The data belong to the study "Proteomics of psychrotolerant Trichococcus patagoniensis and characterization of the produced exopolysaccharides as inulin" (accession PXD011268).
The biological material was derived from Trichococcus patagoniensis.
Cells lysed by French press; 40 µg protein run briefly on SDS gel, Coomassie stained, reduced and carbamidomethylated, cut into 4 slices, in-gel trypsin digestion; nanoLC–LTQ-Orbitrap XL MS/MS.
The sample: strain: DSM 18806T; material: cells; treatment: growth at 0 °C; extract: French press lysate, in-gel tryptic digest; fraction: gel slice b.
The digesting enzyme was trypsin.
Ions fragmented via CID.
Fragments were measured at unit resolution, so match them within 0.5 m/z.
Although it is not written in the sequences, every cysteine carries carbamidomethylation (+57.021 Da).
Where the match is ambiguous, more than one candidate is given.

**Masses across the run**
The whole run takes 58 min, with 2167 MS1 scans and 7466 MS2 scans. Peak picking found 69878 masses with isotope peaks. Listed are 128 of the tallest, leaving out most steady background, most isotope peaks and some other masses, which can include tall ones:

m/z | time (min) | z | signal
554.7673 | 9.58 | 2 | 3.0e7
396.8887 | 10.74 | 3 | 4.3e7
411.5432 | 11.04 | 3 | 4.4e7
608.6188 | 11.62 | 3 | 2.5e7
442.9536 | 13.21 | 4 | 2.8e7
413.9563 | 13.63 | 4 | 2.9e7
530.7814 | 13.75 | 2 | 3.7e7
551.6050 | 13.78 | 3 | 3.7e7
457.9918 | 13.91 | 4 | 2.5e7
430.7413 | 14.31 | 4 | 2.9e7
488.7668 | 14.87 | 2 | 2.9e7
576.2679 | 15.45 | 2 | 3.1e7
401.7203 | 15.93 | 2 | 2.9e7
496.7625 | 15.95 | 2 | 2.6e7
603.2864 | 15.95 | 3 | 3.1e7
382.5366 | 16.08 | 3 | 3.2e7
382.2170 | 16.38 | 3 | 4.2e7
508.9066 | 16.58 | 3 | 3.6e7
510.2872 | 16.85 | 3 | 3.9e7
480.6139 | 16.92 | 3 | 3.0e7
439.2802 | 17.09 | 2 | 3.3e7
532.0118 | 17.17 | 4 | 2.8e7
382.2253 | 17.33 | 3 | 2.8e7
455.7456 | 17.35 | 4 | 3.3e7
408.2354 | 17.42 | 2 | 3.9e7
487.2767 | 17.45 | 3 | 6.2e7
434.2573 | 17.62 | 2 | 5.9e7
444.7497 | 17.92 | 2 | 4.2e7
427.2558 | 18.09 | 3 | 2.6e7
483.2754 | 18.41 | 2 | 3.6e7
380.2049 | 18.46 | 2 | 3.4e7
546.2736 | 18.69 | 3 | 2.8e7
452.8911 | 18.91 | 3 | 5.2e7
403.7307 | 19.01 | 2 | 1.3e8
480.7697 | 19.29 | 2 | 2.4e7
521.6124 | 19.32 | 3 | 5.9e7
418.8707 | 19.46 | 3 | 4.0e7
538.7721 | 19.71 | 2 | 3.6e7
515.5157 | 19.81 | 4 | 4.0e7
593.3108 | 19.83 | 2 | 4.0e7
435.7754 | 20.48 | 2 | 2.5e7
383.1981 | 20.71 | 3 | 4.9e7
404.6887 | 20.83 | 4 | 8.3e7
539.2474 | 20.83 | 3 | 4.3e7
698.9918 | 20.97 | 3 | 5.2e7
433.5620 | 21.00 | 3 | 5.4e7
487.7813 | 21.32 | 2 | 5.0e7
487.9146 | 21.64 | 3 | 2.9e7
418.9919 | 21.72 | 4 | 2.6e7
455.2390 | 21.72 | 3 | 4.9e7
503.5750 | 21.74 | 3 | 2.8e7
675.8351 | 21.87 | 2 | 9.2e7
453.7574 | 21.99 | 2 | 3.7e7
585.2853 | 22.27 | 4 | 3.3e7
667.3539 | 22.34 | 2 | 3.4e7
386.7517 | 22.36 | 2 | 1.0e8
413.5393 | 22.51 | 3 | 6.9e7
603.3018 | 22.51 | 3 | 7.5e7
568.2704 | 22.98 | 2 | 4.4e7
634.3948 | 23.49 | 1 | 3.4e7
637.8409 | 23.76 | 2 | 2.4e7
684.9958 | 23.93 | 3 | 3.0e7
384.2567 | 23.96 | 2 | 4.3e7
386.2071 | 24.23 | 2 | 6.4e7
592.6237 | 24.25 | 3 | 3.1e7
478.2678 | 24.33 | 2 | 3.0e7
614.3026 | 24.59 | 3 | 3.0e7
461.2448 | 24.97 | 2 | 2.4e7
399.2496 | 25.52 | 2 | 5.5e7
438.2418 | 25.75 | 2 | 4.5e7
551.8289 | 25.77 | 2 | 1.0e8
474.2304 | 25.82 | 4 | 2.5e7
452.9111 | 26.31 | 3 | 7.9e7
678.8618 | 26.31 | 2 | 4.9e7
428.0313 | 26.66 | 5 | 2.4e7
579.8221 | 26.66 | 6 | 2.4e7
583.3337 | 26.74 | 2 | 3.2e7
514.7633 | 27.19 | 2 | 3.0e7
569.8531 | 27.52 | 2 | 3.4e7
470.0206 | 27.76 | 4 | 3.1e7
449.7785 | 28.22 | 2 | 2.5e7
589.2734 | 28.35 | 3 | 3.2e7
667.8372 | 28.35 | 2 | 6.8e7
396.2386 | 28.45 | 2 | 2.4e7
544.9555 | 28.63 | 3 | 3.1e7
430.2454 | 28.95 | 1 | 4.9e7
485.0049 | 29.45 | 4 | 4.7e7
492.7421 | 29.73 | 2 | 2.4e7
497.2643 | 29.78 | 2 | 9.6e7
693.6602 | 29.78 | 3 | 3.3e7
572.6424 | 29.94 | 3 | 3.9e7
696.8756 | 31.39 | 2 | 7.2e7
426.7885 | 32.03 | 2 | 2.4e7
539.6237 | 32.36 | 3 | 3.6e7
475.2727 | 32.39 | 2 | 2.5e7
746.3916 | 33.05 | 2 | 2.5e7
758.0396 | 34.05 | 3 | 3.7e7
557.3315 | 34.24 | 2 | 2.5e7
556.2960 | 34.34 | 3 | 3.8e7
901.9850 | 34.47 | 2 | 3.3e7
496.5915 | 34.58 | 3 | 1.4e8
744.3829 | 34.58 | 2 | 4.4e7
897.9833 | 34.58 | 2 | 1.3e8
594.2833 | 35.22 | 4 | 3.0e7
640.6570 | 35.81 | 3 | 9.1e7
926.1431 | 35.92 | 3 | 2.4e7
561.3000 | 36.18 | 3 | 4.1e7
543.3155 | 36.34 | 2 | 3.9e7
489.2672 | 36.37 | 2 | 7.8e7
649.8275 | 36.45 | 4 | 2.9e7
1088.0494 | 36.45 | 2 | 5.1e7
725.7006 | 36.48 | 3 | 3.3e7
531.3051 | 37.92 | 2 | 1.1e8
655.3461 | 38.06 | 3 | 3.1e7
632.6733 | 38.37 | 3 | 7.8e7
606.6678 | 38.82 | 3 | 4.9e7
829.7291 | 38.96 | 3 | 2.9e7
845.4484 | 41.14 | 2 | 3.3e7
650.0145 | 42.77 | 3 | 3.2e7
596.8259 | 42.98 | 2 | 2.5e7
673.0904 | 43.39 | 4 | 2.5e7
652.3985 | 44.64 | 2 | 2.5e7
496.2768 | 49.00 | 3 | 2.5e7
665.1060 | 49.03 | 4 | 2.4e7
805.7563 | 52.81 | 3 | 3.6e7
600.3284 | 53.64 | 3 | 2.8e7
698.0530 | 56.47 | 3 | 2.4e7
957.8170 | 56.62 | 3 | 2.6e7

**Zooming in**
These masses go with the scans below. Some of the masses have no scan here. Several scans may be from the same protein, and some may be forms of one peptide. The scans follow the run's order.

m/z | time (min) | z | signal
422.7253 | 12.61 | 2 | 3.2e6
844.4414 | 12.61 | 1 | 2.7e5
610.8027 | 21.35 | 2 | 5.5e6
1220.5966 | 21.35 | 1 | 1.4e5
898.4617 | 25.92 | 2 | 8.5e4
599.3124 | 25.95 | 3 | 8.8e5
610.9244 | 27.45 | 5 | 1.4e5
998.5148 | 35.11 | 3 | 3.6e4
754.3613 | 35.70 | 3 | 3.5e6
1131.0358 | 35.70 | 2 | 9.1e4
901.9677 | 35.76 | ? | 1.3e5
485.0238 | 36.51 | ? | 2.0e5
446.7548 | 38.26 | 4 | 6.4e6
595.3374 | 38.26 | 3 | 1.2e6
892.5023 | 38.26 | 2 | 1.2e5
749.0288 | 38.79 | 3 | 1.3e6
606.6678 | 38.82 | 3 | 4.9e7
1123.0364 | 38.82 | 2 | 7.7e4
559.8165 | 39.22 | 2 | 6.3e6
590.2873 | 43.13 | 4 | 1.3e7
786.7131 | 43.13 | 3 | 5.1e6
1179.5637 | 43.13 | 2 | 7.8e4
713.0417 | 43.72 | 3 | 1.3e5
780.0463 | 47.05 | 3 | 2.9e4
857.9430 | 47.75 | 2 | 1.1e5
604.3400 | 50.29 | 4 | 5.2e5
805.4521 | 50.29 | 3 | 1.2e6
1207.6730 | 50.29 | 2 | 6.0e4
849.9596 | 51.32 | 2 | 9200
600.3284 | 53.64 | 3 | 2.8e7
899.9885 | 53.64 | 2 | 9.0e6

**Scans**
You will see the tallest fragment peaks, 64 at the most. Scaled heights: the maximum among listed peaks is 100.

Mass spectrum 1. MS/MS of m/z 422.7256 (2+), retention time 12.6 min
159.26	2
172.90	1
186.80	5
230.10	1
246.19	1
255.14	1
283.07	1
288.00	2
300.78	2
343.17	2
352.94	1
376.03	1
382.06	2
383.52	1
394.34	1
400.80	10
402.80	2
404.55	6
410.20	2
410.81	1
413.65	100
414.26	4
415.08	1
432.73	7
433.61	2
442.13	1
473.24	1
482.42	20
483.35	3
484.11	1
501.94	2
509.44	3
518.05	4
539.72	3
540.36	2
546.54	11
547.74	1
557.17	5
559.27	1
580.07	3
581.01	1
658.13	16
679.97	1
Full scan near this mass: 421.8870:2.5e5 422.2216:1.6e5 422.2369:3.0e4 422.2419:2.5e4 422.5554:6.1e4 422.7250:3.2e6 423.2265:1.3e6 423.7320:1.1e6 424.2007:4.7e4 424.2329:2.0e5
ID: DATDVPVK 95%
Source protein: DEAD-box ATP-dependent RNA helicase CshA (cshA, A0A2T5IF61)
Peak labels: p-H2O^2 at 413.65; y6 at 658.13; b2 at 186.80; y5 at 557.17

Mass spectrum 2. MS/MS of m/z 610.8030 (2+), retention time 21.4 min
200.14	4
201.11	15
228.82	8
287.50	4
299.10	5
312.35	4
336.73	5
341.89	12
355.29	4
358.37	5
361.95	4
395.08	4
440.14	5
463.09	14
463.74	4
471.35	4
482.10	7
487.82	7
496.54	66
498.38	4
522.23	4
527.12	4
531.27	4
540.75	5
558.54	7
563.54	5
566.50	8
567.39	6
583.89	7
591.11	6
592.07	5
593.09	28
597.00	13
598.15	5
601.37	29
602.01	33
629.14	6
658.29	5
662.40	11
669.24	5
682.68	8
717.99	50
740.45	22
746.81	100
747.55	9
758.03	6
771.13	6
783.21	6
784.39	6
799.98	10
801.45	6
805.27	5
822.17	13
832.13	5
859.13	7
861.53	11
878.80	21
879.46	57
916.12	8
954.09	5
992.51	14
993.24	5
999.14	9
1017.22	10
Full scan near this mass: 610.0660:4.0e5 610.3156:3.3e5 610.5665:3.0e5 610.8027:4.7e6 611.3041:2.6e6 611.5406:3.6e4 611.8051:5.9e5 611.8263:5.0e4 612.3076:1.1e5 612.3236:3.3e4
ID: DLLGCAQTGTGK 99%
Source protein: ATP-dependent RNA helicase CshA (C8U37_11537, A0A2T5IGJ4)
Peak labels: y10^2 at 496.54; y9 at 879.46; p-H2O^2 at 602.01; a2 at 201.11; y5 at 463.09; y10 at 992.51; y8 at 822.17; b3 at 341.89; y7 at 662.40; b10 at 1017.22; b10-H2O at 999.14; b2 at 228.82; b9 at 916.12; b8 at 859.13; y6 at 591.11; b7 at 758.03; y4 at 361.95

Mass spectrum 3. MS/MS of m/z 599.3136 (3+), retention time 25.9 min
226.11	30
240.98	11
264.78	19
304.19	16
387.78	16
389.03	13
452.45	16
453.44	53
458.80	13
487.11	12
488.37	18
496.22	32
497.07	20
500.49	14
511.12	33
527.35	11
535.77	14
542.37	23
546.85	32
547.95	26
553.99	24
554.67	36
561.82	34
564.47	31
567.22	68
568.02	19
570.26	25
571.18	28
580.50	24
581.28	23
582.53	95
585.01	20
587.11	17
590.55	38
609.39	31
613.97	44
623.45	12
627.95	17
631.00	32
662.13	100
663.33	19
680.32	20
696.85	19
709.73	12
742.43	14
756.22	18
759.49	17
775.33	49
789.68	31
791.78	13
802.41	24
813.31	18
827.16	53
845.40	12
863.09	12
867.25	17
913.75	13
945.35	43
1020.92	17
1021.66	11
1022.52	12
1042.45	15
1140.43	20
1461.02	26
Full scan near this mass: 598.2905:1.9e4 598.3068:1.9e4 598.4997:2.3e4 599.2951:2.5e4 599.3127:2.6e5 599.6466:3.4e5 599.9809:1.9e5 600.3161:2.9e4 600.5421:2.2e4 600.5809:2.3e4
ID: AAAASNHEVGLLDETVAK 99%
Source protein: Fumarate hydratase class II (fumC, A0A2T5I976)
Peak labels: y6 at 662.13; y16^2 at 827.16; y7 at 775.33; y9 at 945.35; b11^2 at 511.12; b16^2 at 789.68; y6 13C at 663.33; y14^2 at 756.22; y11^2 at 587.11; y15^2 at 791.78; y17^2 at 863.09

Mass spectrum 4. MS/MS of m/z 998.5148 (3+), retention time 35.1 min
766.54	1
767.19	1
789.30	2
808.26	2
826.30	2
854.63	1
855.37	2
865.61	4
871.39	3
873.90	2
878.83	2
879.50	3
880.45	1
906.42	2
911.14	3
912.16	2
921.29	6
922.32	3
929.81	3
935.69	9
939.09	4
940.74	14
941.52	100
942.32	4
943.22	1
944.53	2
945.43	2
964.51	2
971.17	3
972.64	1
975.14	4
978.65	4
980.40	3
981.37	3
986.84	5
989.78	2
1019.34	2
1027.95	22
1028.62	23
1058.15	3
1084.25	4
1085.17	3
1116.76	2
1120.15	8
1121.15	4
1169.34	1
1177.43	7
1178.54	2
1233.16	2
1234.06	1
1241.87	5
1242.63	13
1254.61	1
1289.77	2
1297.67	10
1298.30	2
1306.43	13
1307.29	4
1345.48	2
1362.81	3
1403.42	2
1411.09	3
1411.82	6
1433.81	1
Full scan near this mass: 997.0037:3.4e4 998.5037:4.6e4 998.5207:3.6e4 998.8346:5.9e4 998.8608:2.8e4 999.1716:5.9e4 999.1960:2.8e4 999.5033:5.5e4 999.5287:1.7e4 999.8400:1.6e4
ID: ATPIQEDAIPHLMNNKDLLGCAQTGTGK 90%
Source protein: ATP-dependent RNA helicase CshA (C8U37_11537, A0A2T5IGJ4)
Peak labels: y26^3 at 941.52; y19^2 at 1027.95; y24^2 at 1306.43; y21^2 at 1120.15; y17^2 at 911.14; b19^2 at 1058.15; y9 at 879.50; y25^2 at 1362.81; y9 13C at 880.45

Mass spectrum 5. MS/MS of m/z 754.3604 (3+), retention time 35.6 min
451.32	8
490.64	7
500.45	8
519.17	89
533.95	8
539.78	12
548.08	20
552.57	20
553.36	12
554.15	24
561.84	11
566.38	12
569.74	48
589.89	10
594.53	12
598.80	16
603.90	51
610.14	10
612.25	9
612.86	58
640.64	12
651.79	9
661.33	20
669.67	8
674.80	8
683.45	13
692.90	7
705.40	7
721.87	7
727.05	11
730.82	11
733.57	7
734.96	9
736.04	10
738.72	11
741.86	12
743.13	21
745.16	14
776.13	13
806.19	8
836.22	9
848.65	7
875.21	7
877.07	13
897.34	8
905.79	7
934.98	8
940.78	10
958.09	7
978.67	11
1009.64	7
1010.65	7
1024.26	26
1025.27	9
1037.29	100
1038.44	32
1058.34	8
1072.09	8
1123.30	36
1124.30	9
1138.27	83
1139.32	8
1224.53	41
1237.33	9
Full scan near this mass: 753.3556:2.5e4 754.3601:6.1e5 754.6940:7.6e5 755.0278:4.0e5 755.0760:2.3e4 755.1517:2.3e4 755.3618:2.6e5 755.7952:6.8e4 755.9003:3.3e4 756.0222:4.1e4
ID: AGKEGM(ox)SVTFVTPNEMDYLR 90%
Source protein: DEAD-box ATP-dependent RNA helicase CshA (cshA, A0A2T5IF61)
Peak labels: y8 at 1037.29; y8^2 at 519.17; y9 at 1138.27; b12^2 at 612.86; y9^2 at 569.74; b12 at 1224.53; b11 at 1123.30; y8 13C at 1038.44; b10 at 1024.26; y12^2 at 743.13; b13^2 at 661.33; y4-H2O at 548.08; b9 at 877.07; b8 at 776.13; y19^3 at 730.82; b10 13C at 1025.27; y10 at 1237.33; y14^2 at 836.22; b11 13C at 1124.30; y9 13C at 1139.32; b17^2 at 905.79; y11^2 at 692.90; b16^2 at 848.65

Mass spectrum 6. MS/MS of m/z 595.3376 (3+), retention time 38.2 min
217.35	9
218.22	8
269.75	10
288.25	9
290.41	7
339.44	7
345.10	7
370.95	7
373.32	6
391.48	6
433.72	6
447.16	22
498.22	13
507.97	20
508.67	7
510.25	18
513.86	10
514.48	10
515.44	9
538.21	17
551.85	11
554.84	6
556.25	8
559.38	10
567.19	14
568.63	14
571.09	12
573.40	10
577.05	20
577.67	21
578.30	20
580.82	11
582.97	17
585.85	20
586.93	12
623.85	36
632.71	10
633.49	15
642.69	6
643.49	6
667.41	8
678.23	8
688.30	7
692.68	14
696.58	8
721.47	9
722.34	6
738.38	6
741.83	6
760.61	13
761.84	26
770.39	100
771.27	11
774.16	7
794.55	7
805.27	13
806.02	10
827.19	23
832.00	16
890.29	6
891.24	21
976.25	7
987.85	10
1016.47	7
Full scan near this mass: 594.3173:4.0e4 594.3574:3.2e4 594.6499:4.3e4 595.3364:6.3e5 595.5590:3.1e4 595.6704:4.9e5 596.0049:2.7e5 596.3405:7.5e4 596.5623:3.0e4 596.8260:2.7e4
ID: MLFKELELNQHLLR 99%
Source protein: ATP-dependent RNA helicase CshA (C8U37_11537, A0A2T5IGJ4)
Peak labels: y12^2 at 770.39; b10^2 at 623.85; y13^2 at 827.19; y7^2 at 447.16; y4 at 538.21; b11^2 at 692.68; y9^2 at 568.63; y10^2 at 632.71; y4^2 at 269.75; y2 at 288.25

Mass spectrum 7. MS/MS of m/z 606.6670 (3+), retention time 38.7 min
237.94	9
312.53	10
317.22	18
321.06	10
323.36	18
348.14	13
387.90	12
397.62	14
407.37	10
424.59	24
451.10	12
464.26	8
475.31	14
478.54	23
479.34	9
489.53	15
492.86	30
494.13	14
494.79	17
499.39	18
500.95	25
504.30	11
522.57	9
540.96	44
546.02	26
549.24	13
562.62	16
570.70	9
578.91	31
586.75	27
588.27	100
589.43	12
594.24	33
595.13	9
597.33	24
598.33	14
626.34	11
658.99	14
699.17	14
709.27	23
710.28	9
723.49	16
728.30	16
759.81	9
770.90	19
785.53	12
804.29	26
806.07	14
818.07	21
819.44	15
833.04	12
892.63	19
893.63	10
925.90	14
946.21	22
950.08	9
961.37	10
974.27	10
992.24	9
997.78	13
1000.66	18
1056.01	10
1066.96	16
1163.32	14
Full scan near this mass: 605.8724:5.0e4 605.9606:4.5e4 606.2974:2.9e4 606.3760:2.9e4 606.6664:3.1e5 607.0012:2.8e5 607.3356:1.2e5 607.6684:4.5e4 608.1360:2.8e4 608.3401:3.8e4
ID: no reliable match

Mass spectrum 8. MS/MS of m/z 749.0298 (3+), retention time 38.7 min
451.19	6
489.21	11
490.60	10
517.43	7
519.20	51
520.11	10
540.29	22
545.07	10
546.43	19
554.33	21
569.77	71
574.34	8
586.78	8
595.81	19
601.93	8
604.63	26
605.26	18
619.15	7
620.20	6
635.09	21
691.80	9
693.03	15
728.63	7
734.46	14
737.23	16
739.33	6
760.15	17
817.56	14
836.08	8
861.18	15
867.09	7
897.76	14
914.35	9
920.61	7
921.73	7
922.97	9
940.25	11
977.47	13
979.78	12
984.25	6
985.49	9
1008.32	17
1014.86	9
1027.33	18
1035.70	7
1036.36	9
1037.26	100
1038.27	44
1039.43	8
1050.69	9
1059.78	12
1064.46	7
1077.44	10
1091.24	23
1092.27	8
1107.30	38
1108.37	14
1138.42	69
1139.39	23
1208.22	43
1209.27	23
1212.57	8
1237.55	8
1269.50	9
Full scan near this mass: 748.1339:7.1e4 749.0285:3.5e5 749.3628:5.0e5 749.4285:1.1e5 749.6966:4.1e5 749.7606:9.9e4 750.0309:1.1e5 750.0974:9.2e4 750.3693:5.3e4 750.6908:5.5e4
Relative to scan 5, the neutral mass is about 15.99 Da lighter. Shared peaks include scan 5's y8, y8^2, y9, y9^2 and y14^2. Moved by the same mass, divided by the ion's charge: that scan's b8 to 760.15, b9 to 861.18, b10 to 1008.32, b11 to 1107.30, b12^2 to 604.63.
ID: AGKEGMSVTFVTPNEMDYLR 99%
Source protein: DEAD-box ATP-dependent RNA helicase CshA (cshA, A0A2T5IF61)
Peak labels: y8 at 1037.26; y9^2 at 569.77; y9 at 1138.42; y8^2 at 519.20; y8 13C at 1038.27; b11 at 1107.30; b12^2 at 604.63; y9 13C at 1139.39; b11^2 at 554.33; b12-H2O^2 at 595.81; b8 at 760.15; b10 at 1008.32; b9 at 861.18; b11 13C at 1108.37; b17^2 at 897.76; b18^2 at 979.78; y7 at 940.25; b11-H2O^2 at 545.07; y14^2 at 836.08; y10^2 at 619.15; b19^2 at 1035.70; y3 at 451.19

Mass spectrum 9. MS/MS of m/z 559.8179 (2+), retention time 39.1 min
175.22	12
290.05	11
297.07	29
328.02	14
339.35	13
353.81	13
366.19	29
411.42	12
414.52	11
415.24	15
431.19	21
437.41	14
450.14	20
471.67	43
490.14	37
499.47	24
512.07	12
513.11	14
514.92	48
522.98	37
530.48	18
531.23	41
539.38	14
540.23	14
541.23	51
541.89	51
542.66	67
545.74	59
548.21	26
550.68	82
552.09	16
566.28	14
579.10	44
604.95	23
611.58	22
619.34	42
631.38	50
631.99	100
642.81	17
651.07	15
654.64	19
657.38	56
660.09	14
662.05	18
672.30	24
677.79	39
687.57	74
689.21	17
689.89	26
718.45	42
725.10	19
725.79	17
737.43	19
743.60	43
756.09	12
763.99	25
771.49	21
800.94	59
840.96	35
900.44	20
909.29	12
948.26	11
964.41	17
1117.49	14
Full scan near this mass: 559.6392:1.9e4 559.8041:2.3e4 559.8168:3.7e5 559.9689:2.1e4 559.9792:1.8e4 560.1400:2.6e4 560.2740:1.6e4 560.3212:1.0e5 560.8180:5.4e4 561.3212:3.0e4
ID: no confident match

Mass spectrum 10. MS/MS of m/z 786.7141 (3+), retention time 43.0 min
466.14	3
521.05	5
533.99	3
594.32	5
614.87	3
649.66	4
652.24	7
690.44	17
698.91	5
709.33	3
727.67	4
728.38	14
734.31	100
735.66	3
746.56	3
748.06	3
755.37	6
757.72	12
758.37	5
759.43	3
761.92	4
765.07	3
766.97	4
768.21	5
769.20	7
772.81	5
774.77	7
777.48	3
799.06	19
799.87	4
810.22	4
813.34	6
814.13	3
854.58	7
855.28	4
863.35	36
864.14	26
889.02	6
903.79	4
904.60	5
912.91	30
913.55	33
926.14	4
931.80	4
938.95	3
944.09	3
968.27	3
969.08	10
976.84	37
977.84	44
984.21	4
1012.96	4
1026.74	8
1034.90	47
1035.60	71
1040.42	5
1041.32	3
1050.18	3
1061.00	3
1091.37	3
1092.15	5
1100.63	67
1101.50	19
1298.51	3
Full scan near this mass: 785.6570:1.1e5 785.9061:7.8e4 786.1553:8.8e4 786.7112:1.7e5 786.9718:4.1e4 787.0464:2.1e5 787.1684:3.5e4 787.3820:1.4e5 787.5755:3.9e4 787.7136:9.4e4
ID: SAMDEVESLVKETETDKYQR 99%
Source protein: DEAD-box ATP-dependent RNA helicase CshA (cshA, A0A2T5IF61)
Peak labels: y18^3 at 734.31; y18^2 at 1100.63; y17^2 at 1034.90; y16^2 at 977.84; y14^2 at 863.35; y15^2 at 912.91; y13^2 at 799.06; y18-H2O^3 or y18-NH3^3 at 728.38; y19^3 at 757.72; y12^2 at 755.37; y8 at 1040.42; y11^2 at 698.91; y4 at 594.32; y5 at 709.33; y3 at 466.14; y8 13C at 1041.32

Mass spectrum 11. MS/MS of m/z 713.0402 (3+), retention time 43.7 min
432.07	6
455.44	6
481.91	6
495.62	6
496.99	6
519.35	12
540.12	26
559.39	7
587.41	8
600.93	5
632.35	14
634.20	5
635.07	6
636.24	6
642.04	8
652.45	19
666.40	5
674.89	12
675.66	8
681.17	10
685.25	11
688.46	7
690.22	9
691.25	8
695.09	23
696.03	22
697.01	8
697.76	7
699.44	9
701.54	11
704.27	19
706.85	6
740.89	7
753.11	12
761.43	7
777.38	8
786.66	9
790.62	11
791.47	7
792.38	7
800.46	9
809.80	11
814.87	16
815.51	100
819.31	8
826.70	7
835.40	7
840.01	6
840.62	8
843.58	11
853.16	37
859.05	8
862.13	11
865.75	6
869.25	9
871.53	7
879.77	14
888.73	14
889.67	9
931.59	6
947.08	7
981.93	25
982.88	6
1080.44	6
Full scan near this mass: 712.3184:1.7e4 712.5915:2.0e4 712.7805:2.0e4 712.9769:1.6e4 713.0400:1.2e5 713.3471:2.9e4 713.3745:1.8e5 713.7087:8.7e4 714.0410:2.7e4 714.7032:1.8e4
ID: THLQDATPLTLGQEISAWR 98%
Source protein: Fumarate hydratase class II (fumC, A0A2T5I976)
Peak labels: b16^2 at 853.16; b10^2 at 540.12; b18^2 at 981.93; y5 at 632.35; y4 at 519.35; b15^2 at 809.80; y6 at 761.43; y7-H2O at 871.53; b6 at 666.40

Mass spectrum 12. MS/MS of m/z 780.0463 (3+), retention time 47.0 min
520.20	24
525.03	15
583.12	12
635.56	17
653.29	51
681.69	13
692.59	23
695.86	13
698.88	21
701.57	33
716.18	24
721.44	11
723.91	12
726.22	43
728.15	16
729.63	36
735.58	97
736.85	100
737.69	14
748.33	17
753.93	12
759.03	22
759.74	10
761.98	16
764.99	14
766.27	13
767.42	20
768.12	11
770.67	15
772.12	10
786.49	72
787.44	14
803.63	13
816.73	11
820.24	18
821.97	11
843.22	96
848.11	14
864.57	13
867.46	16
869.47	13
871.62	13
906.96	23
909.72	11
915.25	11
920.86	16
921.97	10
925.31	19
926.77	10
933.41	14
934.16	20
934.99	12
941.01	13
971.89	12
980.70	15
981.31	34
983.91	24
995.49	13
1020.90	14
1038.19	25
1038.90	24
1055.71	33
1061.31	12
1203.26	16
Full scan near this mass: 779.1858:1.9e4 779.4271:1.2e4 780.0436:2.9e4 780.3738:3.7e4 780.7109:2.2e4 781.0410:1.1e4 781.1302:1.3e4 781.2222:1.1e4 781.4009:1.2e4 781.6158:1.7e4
ID: QVGSVEVPQEAFMAVLKM(ox)DED 99%
Source protein: Elongation factor 4 (lepA, A0A2T5ILN8)
Peak labels: b16^2 at 843.22; y5 at 653.29; b18^2 at 981.31; b13^2 at 701.57; y19^2 at 1055.71; y17^2 at 983.91; y6-H2O at 748.33; y4 at 525.03; y6 at 766.27; y13^2 at 772.12

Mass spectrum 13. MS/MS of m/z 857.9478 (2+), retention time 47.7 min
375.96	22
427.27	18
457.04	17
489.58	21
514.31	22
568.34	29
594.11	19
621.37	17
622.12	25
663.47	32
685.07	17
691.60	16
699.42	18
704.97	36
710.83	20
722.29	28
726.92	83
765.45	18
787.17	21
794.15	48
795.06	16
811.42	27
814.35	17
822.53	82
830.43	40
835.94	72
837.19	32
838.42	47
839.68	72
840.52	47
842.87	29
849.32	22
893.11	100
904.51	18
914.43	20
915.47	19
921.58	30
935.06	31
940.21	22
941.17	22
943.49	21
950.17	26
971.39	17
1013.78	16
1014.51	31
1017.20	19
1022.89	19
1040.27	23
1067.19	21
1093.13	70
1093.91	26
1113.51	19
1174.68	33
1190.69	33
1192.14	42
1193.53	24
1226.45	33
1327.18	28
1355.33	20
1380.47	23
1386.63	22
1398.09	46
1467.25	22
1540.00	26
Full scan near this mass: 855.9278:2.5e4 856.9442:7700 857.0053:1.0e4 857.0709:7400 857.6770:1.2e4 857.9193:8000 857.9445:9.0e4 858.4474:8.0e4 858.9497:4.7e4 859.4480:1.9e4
ID: DFLM(ox)VGDVGYLTAGIK 99%
Source protein: Elongation factor 4 (lepA, A0A2T5ILN8)
Peak labels: b8 at 893.11; y14^2 at 726.92; y8 at 822.53; y11 at 1093.13; b7 at 794.15; b11 at 1226.45; y9 at 921.58; b9 at 950.17; b5 at 622.12; b13-H2O at 1380.47; b3 at 375.96; a5 at 594.11; b10 at 1113.51; y7 at 765.45; b7 13C at 795.06

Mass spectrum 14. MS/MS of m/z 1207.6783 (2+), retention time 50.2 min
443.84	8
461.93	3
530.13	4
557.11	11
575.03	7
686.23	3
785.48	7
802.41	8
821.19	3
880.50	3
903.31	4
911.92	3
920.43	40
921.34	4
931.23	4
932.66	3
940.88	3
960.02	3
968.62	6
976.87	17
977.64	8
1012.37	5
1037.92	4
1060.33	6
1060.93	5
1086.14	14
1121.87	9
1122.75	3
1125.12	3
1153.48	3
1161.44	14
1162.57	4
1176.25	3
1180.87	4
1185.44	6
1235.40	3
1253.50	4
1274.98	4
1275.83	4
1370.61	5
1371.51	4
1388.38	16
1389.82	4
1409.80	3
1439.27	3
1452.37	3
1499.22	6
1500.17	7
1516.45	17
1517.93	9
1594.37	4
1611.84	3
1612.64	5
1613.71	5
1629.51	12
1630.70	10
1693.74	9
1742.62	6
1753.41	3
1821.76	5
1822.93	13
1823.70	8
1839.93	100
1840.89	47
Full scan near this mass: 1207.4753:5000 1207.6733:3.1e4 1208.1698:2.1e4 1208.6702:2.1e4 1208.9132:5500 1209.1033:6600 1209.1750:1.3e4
ID: TAAFALPILQNLTEEGTAGKGAIK 99%
Source protein: ATP-dependent RNA helicase CshA (C8U37_11537, A0A2T5IGJ4)
Peak labels: y18 at 1839.93; y18 13C at 1840.89; y18^2 at 920.43; y19^2 at 976.87; y15 at 1516.45; y14 at 1388.38; y12 at 1161.44; y21^2 at 1086.14; y18-NH3 at 1822.93; y16 at 1629.51; b6-H2O at 557.11; y16 13C at 1630.70; y22^2 at 1121.87; y9 at 802.41; b5-H2O at 443.84; b6 at 575.03; y11 at 1060.33; y20^2 at 1012.37; y14-H2O at 1370.61; y18-H2O at 1821.76; y12 13C at 1162.57; y10 at 931.23; b12 at 1253.50; b5 at 461.93; b12-H2O at 1235.40

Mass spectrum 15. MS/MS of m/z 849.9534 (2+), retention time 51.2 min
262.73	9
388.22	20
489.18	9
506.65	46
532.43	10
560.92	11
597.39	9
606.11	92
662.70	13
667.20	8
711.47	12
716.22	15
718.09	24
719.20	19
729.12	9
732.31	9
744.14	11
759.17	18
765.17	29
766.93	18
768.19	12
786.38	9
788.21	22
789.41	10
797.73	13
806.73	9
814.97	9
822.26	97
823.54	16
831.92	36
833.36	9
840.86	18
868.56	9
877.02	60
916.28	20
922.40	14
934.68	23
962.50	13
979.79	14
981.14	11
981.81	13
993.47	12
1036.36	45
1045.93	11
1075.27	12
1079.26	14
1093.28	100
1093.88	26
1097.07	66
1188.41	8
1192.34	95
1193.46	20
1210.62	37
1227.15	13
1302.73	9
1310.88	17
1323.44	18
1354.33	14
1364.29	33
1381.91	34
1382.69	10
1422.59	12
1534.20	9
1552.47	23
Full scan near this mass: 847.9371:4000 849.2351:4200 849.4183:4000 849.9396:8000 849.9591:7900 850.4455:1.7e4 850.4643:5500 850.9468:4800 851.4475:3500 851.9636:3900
Compared with scan 13, this peptide measures about 15.99 Da lighter. Shared peaks include that scan's y7, y8 and y11. Moved by the same mass: scan 13's b5 to 606.11, b8 to 877.02, b10 to 1097.07, b11 to 1210.62.
ID: DFLMVGDVGYLTAGIK 99%
Source protein: Elongation factor 4 (lepA, A0A2T5ILN8)
Peak labels: y11 at 1093.28; y8 at 822.26; y12 at 1192.34; b5 at 606.11; b10 at 1097.07; b8 at 877.02; y10 at 1036.36; b11 at 1210.62; b13-H2O at 1364.29; y7 at 765.17; b15 at 1552.47; y4 at 388.22; b9-H2O at 916.28; y12 13C at 1193.46; y13 at 1323.44; p-H2O^2 at 840.86; b10-H2O at 1079.26; y11-H2O at 1075.27; b2 at 262.73; y5 at 489.18

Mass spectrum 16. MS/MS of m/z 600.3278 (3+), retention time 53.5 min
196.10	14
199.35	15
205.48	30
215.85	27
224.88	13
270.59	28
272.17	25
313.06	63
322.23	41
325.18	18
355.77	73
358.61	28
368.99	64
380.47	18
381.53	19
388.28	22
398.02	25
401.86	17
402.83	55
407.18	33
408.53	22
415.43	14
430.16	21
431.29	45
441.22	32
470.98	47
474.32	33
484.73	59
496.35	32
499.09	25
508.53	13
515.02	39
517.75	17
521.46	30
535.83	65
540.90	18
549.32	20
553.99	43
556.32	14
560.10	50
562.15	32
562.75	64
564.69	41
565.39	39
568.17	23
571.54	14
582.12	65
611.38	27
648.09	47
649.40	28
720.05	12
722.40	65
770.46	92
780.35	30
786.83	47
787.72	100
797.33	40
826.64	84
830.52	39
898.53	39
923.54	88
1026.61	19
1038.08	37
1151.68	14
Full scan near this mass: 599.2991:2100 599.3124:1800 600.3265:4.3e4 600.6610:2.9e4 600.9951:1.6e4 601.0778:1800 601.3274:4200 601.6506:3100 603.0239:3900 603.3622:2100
ID: LLEEHTAEDLVAAFLK 99%
Source protein: DEAD-box ATP-dependent RNA helicase CshA (cshA, A0A2T5IF61)
Peak labels: b14^2 at 770.46; b15^2 at 826.64; y13^2 at 722.40; y15^3 at 562.75; y14^2 at 786.83; y6 at 648.09; b9 at 1038.08; y3 at 407.18; y5 at 549.32

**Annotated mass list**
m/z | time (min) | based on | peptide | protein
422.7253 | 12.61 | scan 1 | DATDVPVK | cshA
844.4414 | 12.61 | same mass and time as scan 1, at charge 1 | DATDVPVK | cshA
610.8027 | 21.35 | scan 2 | DLLGCAQTGTGK | ATP-dependent RNA helicase CshA (A0A2T5IGJ4)
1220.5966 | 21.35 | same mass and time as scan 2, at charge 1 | DLLGCAQTGTGK | ATP-dependent RNA helicase CshA (A0A2T5IGJ4)
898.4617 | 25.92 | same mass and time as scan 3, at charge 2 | AAAASNHEVGLLDETVAK | fumC
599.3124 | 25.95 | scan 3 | AAAASNHEVGLLDETVAK | fumC
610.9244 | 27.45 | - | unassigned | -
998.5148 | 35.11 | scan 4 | ATPIQEDAIPHLMNNKDLLGCAQTGTGK | ATP-dependent RNA helicase CshA (A0A2T5IGJ4)
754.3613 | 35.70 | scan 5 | AGKEGM(ox)SVTFVTPNEMDYLR | cshA
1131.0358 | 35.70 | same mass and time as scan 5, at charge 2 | AGKEGM(ox)SVTFVTPNEMDYLR | cshA
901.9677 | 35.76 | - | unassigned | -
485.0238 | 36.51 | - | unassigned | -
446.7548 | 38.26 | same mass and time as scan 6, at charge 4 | MLFKELELNQHLLR | ATP-dependent RNA helicase CshA (A0A2T5IGJ4)
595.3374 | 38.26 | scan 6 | MLFKELELNQHLLR | ATP-dependent RNA helicase CshA (A0A2T5IGJ4)
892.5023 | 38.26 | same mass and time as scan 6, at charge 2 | MLFKELELNQHLLR | ATP-dependent RNA helicase CshA (A0A2T5IGJ4)
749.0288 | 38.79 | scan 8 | AGKEGMSVTFVTPNEMDYLR | cshA
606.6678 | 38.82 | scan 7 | unassigned | -
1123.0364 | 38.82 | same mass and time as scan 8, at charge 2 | AGKEGMSVTFVTPNEMDYLR | cshA
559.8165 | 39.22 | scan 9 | unassigned | -
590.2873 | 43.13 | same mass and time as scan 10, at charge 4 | SAMDEVESLVKETETDKYQR | cshA
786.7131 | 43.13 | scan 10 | SAMDEVESLVKETETDKYQR | cshA
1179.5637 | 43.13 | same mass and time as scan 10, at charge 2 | SAMDEVESLVKETETDKYQR | cshA
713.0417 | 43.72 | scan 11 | THLQDATPLTLGQEISAWR | fumC
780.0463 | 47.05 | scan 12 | QVGSVEVPQEAFMAVLKM(ox)DED | lepA
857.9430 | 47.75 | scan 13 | DFLM(ox)VGDVGYLTAGIK | lepA
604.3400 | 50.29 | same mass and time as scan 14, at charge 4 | TAAFALPILQNLTEEGTAGKGAIK | ATP-dependent RNA helicase CshA (A0A2T5IGJ4)
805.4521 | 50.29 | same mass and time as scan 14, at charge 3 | TAAFALPILQNLTEEGTAGKGAIK | ATP-dependent RNA helicase CshA (A0A2T5IGJ4)
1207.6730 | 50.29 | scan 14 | TAAFALPILQNLTEEGTAGKGAIK | ATP-dependent RNA helicase CshA (A0A2T5IGJ4)
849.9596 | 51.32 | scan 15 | DFLMVGDVGYLTAGIK | lepA
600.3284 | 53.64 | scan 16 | LLEEHTAEDLVAAFLK | cshA
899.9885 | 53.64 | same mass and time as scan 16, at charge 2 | LLEEHTAEDLVAAFLK | cshA

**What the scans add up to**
- Scans 1, 5, 8, 10 and 16: 4 peptides of DEAD-box ATP-dependent RNA helicase CshA (cshA, A0A2T5IF61). These scans cover residues 333-352, 380-399, 404-419 and 424-431 of its 524 residues.
- Scans 2, 4, 6 and 14: 4 peptides of ATP-dependent RNA helicase CshA (C8U37_11537, A0A2T5IGJ4). These scans cover residues 1-14 and 24-75 of its 427 residues.
- Scans 3 and 11: 2 peptides of Fumarate hydratase class II (fumC, A0A2T5I976). These scans cover residues 53-70 and 180-198 of its 453 residues.
- Scans 12, 13 and 15: 2 peptides of Elongation factor 4 (lepA, A0A2T5ILN8). These scans cover residues 257-272 and 587-607 of its 607 residues.